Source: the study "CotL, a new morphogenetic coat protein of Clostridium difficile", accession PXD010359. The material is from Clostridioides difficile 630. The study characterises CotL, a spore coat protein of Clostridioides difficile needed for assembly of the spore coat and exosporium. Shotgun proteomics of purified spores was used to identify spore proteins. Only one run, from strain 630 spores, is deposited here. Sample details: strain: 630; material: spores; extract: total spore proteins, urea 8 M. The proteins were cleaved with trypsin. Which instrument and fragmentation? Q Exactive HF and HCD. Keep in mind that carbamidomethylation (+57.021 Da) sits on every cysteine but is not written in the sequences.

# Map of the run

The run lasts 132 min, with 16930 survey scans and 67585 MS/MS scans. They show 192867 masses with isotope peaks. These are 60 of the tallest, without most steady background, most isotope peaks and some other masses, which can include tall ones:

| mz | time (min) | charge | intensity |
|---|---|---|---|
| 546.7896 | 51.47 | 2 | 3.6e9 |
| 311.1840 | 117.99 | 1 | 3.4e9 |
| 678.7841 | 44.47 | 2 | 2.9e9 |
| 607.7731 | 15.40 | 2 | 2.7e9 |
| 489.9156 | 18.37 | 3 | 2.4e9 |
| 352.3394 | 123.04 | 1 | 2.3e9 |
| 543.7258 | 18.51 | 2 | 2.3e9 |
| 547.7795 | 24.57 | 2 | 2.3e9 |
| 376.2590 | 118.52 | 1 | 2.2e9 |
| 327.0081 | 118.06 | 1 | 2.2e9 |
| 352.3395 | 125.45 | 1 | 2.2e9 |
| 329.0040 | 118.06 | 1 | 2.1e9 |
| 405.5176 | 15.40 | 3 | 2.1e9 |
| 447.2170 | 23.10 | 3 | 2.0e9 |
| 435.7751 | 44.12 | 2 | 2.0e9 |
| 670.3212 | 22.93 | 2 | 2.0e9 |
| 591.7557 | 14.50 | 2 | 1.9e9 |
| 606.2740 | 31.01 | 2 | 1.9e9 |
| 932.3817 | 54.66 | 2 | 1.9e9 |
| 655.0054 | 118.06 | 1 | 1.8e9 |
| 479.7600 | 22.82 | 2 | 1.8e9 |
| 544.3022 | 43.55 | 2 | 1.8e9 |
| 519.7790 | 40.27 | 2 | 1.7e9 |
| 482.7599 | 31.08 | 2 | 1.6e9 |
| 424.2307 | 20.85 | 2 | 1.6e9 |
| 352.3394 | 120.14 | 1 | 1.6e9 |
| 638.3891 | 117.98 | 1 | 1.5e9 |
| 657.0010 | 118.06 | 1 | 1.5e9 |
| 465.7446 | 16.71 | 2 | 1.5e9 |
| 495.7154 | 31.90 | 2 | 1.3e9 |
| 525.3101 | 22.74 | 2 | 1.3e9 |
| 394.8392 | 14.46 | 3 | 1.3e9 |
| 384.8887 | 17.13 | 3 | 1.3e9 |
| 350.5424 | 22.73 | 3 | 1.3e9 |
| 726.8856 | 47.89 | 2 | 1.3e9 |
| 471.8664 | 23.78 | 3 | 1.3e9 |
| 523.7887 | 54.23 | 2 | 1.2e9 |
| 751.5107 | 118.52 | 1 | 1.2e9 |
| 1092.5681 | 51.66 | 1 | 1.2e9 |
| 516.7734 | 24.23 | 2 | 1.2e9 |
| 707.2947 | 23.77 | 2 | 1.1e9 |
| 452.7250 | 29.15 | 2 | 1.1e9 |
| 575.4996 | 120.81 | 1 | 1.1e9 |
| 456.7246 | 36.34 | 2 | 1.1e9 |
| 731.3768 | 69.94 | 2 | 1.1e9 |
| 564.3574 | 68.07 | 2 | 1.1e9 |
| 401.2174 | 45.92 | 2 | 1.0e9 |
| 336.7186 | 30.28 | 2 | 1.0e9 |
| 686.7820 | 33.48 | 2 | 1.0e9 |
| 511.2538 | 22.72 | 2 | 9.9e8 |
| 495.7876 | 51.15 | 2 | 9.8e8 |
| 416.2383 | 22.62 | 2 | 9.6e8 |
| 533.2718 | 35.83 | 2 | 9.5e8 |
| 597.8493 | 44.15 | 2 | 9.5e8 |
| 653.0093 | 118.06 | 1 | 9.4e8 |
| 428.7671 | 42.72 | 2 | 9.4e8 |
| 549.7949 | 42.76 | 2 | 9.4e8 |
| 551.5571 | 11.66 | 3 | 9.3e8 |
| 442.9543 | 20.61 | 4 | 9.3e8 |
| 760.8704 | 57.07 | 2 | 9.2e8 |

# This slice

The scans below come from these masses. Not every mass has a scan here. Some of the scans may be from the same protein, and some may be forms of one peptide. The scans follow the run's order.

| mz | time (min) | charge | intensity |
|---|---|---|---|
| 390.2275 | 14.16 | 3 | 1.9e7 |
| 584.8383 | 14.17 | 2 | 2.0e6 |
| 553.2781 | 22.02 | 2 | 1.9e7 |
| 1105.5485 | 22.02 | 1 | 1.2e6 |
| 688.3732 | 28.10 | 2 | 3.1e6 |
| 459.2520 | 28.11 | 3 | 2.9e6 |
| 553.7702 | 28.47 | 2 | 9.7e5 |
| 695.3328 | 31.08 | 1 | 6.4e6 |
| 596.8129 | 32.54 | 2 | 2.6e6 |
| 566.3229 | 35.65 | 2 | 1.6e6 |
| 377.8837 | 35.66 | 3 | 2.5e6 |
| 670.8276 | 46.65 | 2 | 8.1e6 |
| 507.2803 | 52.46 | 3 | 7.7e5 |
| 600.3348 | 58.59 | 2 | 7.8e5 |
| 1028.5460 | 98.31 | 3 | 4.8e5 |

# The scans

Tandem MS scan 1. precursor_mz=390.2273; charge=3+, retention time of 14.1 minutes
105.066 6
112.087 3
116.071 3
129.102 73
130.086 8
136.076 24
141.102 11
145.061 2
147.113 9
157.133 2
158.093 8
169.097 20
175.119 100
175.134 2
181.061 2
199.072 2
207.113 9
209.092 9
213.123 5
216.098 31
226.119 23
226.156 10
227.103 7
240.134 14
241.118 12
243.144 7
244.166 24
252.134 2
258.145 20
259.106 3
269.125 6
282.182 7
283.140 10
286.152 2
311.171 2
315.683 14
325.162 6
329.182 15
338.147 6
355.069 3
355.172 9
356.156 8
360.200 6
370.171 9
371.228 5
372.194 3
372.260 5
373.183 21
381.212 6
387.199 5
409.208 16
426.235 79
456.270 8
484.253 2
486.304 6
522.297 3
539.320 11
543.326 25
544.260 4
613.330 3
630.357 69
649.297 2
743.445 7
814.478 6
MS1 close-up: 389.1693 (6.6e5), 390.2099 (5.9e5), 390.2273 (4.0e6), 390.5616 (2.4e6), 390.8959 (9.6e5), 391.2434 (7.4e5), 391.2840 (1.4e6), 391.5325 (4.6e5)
Ion assignments: 129.102 y1-H2O | 130.086 y1-NH3 | 145.061 int SG | 147.113 y1 | 169.097 b3-H2O^2+ | 209.092 int EP-H2O | 226.156 y2-H2O | 227.103 int EP | 240.134 b2-H2O | 241.118 b2-NH3 | 243.144 int NK | 244.166 y2 | 258.145 b2 | 259.106 int SGN | 282.182 int PAI | 315.683 y6^2+ | 329.182 int AISG | 372.260 y3 | 387.199 int SGNK | 409.208 b4-NH3 | 426.235 b4 | 456.270 y9^2+ | 486.304 y4 | 522.297 b5-NH3 | 539.320 b5 | 543.326 y5 | 613.330 y6-NH3 | 630.357 y6 | 743.445 y7 | 814.478 y8
Interpretation: KEPAISGNKPK
Assignment confidence: 99%
Runners-up: none
From: Cell surface protein cwp66 (cwp66, Q183M7)

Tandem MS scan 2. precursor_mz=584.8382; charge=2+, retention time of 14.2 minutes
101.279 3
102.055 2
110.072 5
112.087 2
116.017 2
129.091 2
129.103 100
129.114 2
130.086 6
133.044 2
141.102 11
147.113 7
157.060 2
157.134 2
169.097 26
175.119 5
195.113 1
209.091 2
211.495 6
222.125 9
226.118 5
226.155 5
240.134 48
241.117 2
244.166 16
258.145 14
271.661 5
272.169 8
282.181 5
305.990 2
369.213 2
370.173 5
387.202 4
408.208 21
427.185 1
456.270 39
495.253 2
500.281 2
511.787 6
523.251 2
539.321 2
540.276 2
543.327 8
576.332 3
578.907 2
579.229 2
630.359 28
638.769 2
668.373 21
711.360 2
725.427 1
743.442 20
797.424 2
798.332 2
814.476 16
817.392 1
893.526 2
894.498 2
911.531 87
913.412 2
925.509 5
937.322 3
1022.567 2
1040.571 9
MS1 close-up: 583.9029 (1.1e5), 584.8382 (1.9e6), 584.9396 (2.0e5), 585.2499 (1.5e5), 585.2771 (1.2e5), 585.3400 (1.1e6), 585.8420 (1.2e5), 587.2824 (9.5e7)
Same neutral mass as scan 1, in a different charge state and at about the same time. Shared peaks include that scan's b5, y1, y2, y5, y6, y7, y8 and y9^2+.
Ion assignments: 102.055 imm(E) | 129.103 y1-H2O | 130.086 y1-NH3 | 141.102 int PA-CO | 147.113 y1 | 169.097 int PA | 226.155 y2-H2O | 240.134 b2-H2O | 241.117 b2-NH3 | 244.166 y2 | 258.145 b2 | 272.169 y5^2+ | 282.181 int PAI | 369.213 int PAIS | 387.202 int SGNK | 456.270 y9^2+ | 511.787 b10^2+ | 539.321 b5 | 540.276 int PAISGN | 543.327 y5 | 576.332 precursor-NH3^2+ | 630.359 y6 | 725.427 y7-H2O | 743.442 y7 | 797.424 b8 | 814.476 y8 | 893.526 y9-H2O | 894.498 y9-NH3 | 911.531 y9 | 925.509 b9 | 1022.567 b10 | 1040.571 y10
Interpretation: KEPAISGNKPK
Assignment confidence: 99%
Runners-up: none
From: Cell surface protein cwp66 (cwp66, Q183M7)

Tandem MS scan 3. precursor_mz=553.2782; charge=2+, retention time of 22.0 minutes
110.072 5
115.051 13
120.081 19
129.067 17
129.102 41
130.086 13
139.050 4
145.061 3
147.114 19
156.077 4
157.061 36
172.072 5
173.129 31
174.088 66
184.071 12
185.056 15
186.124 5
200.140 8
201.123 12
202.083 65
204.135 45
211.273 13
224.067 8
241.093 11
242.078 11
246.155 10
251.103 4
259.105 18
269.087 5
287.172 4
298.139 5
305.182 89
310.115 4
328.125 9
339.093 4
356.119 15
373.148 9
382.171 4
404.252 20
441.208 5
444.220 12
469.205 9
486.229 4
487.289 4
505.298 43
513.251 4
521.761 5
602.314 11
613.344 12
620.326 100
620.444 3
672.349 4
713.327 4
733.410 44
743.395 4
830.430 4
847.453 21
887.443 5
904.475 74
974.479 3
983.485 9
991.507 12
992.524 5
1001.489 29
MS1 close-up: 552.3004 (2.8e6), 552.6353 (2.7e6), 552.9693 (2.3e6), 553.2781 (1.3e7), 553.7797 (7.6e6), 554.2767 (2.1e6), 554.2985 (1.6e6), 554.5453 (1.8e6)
Ion assignments: 129.102 y1-H2O | 130.086 y1-NH3 | 145.061 int SG | 147.114 y1 | 172.072 int GN | 173.129 int TV-CO | 174.088 a2 | 184.071 b2-H2O | 185.056 b2-NH3 | 186.124 y2-H2O | 201.123 int TV | 202.083 b2 | 204.135 y2 | 241.093 b3-H2O | 242.078 b3-NH3 | 259.105 b3 | 287.172 y3-H2O | 305.182 y3 | 356.119 b4-NH3 | 373.148 b4 | 404.252 y4 | 469.205 b5-NH3 | 486.229 b5 | 487.289 y5-H2O | 505.298 y5 | 602.314 y6-H2O | 620.326 y6 | 733.410 y7 | 830.430 y8-NH3 | 847.453 y8 | 887.443 y9-NH3 | 904.475 y9 | 974.479 y10-NH3 | 991.507 y10
Interpretation: NSGNIDTVTGK
Assignment confidence: 99%
Runners-up: none
From: Cell surface protein cwp66 (cwp66, Q183M7)

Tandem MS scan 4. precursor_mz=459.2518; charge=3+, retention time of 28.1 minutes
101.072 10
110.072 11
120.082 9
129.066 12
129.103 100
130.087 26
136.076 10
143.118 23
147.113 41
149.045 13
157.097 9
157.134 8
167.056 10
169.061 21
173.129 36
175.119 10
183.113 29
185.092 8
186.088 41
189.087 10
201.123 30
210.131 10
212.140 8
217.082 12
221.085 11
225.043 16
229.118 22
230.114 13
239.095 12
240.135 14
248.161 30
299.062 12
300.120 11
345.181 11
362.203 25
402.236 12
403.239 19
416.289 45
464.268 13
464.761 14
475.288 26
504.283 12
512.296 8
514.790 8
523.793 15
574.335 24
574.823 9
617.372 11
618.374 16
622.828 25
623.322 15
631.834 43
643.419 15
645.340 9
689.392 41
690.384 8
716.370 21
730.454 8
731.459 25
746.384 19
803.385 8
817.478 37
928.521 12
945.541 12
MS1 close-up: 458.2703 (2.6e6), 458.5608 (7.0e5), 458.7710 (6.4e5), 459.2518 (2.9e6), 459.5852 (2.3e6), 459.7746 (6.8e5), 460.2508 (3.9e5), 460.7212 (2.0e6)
Ion assignments: 101.072 imm(Q) | 129.103 y1-H2O | 130.087 y1-NH3 | 147.113 y1 | 201.123 a2 | 229.118 b2 | 248.161 y2 | 345.181 y3-NH3 | 362.203 y3 | 464.268 y8-H2O^2+ | 464.761 y8-NH3^2+ | 475.288 y4 | 514.790 y9-H2O^2+ | 523.793 y9^2+ | 622.828 y11-H2O^2+ | 623.322 y11-NH3^2+ | 631.834 y11^2+ | 817.478 y7 | 945.541 y8
Interpretation: LDTTQKDVLNTK
Assignment confidence: 99%
Runners-up: none
From: Cell surface protein cwp66 (cwp66, Q183M7)

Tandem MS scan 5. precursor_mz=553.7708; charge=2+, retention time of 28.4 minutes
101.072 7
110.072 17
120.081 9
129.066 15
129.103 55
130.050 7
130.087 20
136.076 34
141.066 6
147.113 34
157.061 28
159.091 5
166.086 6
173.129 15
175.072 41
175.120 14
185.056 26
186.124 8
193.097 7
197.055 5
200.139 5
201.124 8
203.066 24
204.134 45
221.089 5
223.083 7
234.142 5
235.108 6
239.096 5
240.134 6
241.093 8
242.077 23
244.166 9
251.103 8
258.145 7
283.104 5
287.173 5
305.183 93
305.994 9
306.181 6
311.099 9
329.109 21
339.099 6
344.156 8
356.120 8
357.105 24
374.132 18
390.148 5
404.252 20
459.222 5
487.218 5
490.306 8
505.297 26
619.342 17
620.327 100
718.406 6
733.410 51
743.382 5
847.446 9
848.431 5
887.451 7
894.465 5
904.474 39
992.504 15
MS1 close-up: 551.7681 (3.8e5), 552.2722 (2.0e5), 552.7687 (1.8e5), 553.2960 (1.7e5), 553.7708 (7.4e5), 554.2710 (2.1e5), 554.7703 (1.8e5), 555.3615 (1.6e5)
Relative to scan 3, this peptide measures about 0.99 Da heavier. Recurring here: scan 3's y2, y3, y4, y5, y6, y7, y8 and y9. Moved by the same mass: that scan's b2 to 203.066, b4 to 374.132, b5 to 487.218.
Ion assignments: 129.103 y1-H2O | 130.087 y1-NH3 | 147.113 y1 | 173.129 int TV-CO | 175.072 a2 | 185.056 b2-H2O | 186.124 y2-H2O | 201.124 int TV | 203.066 b2 | 204.134 y2 | 240.134 int VTG-H2O | 242.077 b3-H2O | 258.145 int VTG | 287.173 y3-H2O | 305.183 y3 | 356.120 b4-H2O | 357.105 b4-NH3 | 374.132 b4 | 404.252 y4 | 459.222 a5 | 487.218 b5 | 505.297 y5 | 620.327 y6 | 733.410 y7 | 847.446 y8 | 887.451 y9-NH3 | 904.474 y9
Interpretation: N[Deamidated]SGNIDTVTGK
Assignment confidence: 95%
Runners-up: none
From: Cell surface protein cwp66 (cwp66, Q183M7)

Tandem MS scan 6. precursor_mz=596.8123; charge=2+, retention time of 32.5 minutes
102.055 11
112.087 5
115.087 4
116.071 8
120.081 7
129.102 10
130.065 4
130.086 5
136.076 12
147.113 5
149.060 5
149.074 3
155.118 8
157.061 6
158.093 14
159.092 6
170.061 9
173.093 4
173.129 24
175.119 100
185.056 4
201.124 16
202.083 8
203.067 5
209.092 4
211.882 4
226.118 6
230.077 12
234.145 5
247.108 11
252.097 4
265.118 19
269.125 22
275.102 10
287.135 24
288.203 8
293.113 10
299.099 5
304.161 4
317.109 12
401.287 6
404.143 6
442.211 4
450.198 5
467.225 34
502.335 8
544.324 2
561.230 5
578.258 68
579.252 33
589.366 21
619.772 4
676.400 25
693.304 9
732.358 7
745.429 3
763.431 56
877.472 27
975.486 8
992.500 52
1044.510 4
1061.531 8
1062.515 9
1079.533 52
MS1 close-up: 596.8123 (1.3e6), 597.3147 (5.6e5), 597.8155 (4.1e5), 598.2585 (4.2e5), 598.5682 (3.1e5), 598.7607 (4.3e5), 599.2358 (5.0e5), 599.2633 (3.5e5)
Ion assignments: 112.087 imm(R-NH3) | 158.093 y1-NH3 | 173.129 a2 | 175.119 y1 | 185.056 int SN[Deamidated]-H2O | 201.124 b2 | 202.083 int NS | 203.067 int SN[Deamidated] | 230.077 int N[Deamidated]N | 288.203 y2 | 299.099 int SN[Deamidated]N-H2O | 317.109 int SN[Deamidated]N | 401.287 y3 | 404.143 int SN[Deamidated]NS | 502.335 y4 | 589.366 y5 | 676.400 y6 | 763.431 y7 | 877.472 y8 | 992.500 y9 | 1061.531 y10-H2O | 1062.515 y10-NH3 | 1079.533 y10
Interpretation: ISN[Deamidated]NSSSTIIR
Assignment confidence: 98%
Runners-up: none
From: Cell surface protein cwp66 (cwp66, Q183M7)

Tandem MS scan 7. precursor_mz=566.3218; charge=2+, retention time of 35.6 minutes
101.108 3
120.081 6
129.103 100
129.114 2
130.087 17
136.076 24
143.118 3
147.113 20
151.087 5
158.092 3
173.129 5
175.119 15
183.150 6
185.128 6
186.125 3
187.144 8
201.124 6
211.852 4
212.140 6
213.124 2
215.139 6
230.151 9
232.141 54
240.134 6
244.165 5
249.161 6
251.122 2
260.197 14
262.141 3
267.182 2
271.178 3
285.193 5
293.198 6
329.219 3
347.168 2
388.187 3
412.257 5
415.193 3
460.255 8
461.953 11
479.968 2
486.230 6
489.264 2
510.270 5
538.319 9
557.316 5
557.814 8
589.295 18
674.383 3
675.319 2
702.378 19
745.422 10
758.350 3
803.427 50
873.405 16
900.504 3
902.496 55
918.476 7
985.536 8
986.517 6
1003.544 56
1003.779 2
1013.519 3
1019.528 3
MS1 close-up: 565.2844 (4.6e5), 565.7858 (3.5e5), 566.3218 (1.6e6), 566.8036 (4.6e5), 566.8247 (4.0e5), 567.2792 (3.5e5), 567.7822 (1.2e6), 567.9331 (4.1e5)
Ion assignments: 101.108 a1 | 129.114 imm(R) | 158.092 y1-NH3 | 173.129 int TV-CO | 175.119 y1 | 187.144 int TI-CO | 201.124 int TV | 212.140 b2-H2O | 213.124 b2-NH3 | 215.139 int TI | 230.151 b2 | 232.141 y2 | 329.219 b3 | 347.168 y3 | 412.257 b4-H2O | 460.255 y4 | 557.316 precursor-H2O^2+ | 557.814 precursor-NH3^2+ | 589.295 y5 | 702.378 y6 | 803.427 y7 | 900.504 b8 | 902.496 y8 | 985.536 y9-H2O | 986.517 y9-NH3 | 1003.544 y9
Interpretation: KTVTIELDGR
Assignment confidence: 99%
Runners-up: none
From: Cell surface protein cwp66 (cwp66, Q183M7)

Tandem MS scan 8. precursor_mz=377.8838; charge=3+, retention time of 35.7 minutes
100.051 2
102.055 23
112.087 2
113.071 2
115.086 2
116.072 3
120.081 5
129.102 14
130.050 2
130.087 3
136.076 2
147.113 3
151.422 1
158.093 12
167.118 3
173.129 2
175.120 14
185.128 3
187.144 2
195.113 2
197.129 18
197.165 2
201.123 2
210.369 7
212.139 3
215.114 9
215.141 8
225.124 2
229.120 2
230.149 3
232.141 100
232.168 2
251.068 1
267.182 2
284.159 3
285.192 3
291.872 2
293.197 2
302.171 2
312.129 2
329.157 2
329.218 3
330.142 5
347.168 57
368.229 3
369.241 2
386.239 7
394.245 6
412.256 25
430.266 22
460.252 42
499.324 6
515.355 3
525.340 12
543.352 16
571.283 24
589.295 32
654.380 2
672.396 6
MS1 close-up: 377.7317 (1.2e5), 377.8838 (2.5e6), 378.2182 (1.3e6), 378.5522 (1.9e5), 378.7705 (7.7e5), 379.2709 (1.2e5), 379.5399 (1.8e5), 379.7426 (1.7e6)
Same neutral mass as scan 7, at another charge and at about the same time. The peaks in common include that scan's b2, b3, y1, y2, y3, y4 and y5.
Ion assignments: 102.055 imm(E) | 112.087 imm(R-NH3) | 158.093 y1-NH3 | 173.129 int TV-CO | 175.120 y1 | 187.144 int TI-CO | 197.129 int TI-H2O | 201.123 int TV | 212.139 b2-H2O | 215.114 y2-NH3 | 215.141 int TI | 229.120 int LD | 230.149 b2 | 232.141 y2 | 284.159 int TVT-H2O | 302.171 int TVT | 329.157 y3-H2O | 329.218 b3 | 330.142 y3-NH3 | 347.168 y3 | 412.256 b4-H2O | 430.266 b4 | 460.252 y4 | 515.355 a5 | 525.340 b5-H2O | 543.352 b5 | 571.283 y5-H2O | 589.295 y5 | 654.380 b6-H2O | 672.396 b6
Interpretation: KTVTIELDGR
Assignment confidence: 99%
Runners-up: none
From: Cell surface protein cwp66 (cwp66, Q183M7)

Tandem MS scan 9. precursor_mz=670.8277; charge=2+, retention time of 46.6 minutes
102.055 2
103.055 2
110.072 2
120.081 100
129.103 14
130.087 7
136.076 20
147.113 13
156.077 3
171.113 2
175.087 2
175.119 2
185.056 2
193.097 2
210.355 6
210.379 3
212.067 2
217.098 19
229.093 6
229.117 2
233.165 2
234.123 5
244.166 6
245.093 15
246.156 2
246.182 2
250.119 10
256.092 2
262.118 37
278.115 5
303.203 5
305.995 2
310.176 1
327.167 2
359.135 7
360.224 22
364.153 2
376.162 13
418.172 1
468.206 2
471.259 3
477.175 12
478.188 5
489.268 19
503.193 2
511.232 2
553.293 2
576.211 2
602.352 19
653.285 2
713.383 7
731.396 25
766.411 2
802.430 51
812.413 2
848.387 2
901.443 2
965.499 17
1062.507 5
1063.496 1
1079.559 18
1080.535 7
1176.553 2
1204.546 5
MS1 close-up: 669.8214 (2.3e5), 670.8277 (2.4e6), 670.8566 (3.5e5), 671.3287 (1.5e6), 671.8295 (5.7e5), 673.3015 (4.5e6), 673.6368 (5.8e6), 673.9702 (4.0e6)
Ion assignments: 102.055 imm(E) | 120.081 imm(F) | 129.103 y1-H2O | 130.087 y1-NH3 | 136.076 imm(Y) | 147.113 y1 | 229.093 int NN | 234.123 a2 | 245.093 b2-NH3 | 246.182 y2 | 250.119 int NY-CO | 262.118 b2 | 278.115 int NY | 303.203 y3 | 359.135 b3-NH3 | 360.224 y4 | 364.153 int YAE | 376.162 b3 | 471.259 y5-H2O | 489.268 y5 | 602.352 y6 | 713.383 y7-H2O | 731.396 y7 | 802.430 y8 | 965.499 y9 | 1062.507 y10-NH3
Interpretation: FNNYAEIEGGVK
Assignment confidence: 99%
Runners-up: none
From: Cell surface protein cwp66 (cwp66, Q183M7)

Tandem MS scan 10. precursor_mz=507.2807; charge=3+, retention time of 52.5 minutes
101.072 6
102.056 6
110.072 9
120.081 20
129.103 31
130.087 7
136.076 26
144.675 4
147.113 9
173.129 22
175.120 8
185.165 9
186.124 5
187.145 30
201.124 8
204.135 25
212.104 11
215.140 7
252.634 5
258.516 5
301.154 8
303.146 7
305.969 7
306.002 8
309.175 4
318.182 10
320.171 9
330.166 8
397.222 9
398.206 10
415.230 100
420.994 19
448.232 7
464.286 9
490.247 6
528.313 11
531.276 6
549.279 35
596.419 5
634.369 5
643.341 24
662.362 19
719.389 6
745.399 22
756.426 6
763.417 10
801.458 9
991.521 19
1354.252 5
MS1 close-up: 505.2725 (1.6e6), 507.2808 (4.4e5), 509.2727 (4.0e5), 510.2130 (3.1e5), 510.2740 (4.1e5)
Ion assignments: 101.072 imm(Q) | 129.103 y1-H2O | 130.087 y1-NH3 | 136.076 imm(Y) | 147.113 y1 | 186.124 y2-H2O | 187.145 int TI-CO | 204.135 y2 | 212.104 int PN | 215.140 int TI | 301.154 y3-NH3 | 303.146 b2-NH3 | 318.182 y3 | 320.171 b2 | 330.166 int TLD | 397.222 y4-H2O | 398.206 y4-NH3 | 415.230 y4 | 448.232 b3 | 528.313 y5 | 549.279 b4 | 634.369 a5 | 643.341 y6 | 662.362 b5 | 745.399 b6-H2O | 756.426 y7 | 763.417 b6 | 991.521 b8
Interpretation: YRQTITLDIPNGK as its M+1 isotope
Assignment confidence: 99%
Runners-up: none
From: Cell surface protein cwp66 (cwp66, Q183M7)

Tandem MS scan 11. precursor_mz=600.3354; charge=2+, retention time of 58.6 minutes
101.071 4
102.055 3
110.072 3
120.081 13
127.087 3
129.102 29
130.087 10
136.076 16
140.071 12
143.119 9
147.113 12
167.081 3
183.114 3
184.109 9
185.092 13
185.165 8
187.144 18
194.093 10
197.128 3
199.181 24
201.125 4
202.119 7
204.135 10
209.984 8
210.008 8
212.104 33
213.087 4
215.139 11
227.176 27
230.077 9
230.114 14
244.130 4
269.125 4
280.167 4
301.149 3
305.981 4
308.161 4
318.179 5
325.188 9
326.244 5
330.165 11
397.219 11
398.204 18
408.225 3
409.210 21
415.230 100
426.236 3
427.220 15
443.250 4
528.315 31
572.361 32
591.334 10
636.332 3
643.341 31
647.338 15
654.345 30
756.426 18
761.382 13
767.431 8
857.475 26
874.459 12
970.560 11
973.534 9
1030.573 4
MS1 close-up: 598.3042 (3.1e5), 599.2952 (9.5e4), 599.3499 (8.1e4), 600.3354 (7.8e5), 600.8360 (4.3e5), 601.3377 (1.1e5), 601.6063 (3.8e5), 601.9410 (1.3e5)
Ion assignments: 101.071 a1 | 129.102 y1-H2O | 130.087 y1-NH3 | 147.113 y1 | 187.144 int TI-CO | 197.128 int TI-H2O | 202.119 a2 | 204.135 y2 | 212.104 b2-H2O | 213.087 b2-NH3 | 215.139 int TI | 230.114 b2 | 269.125 int PNG | 301.149 y3-NH3 | 318.179 y3 | 325.188 b3-H2O | 330.165 int TLD | 397.219 y4-H2O | 398.204 y4-NH3 | 415.230 y4 | 426.236 b4-H2O | 427.220 b4-NH3 | 443.250 int ITLD | 528.315 y5 | 591.334 precursor-H2O^2+ | 643.341 y6 | 654.345 b6-H2O | 756.426 y7 | 767.431 b7-H2O | 857.475 y8 | 970.560 y9
Interpretation: QTITLDIPNGK
Assignment confidence: 99%
Runners-up: none
From: Cell surface protein cwp66 (cwp66, Q183M7)

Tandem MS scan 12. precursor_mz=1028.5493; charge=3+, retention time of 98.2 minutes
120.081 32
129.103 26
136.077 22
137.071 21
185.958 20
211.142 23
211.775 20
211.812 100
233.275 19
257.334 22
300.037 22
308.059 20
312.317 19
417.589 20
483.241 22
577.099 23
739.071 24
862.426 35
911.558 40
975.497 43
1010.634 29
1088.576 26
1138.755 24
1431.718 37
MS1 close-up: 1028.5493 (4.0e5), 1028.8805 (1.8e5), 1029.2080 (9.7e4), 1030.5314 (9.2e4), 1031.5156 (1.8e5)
Ion assignments: 129.103 y1-H2O | 862.426 y7 | 911.558 b8 | 975.497 y8 | 1088.576 y9 | 1431.718 y12
Interpretation: IIDKVTQIGGLGNENVVEDILDIQEETK as its M+1 isotope
Assignment confidence: 55%
Runners-up: none
From: Cell surface protein cwp66 (cwp66, Q183M7), if the peptide is right

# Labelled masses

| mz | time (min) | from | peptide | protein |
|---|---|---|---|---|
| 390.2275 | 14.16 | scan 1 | KEPAISGNKPK | cwp66 |
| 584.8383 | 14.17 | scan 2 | KEPAISGNKPK | cwp66 |
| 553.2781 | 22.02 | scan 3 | NSGNIDTVTGK | cwp66 |
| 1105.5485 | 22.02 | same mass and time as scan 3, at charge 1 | NSGNIDTVTGK | cwp66 |
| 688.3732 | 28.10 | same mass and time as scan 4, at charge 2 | LDTTQKDVLNTK | cwp66 |
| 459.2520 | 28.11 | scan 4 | LDTTQKDVLNTK | cwp66 |
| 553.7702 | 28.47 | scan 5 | N[Deamidated]SGNIDTVTGK | cwp66 |
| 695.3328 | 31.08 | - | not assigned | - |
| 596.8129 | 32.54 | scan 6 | ISN[Deamidated]NSSSTIIR | cwp66 |
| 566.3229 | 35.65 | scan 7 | KTVTIELDGR | cwp66 |
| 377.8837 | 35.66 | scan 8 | KTVTIELDGR | cwp66 |
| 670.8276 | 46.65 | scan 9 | FNNYAEIEGGVK | cwp66 |
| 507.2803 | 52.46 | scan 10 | YRQTITLDIPNGK as its M+1 isotope | cwp66 |
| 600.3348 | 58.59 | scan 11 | QTITLDIPNGK | cwp66 |
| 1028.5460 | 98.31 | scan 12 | IIDKVTQIGGLGNENVVEDILDIQEETK as its M+1 isotope (uncertain) | cwp66, if the peptide is right |

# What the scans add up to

- Scans 1, 2, 3, 4, 5, 6, 7, 8, 9, 10 and 11: 8 peptides of Cell surface protein cwp66 (cwp66, Q183M7). These scans cover residues 292-303, 373-407 and 466-498 of its 610 residues. Scan 12 may belong here too.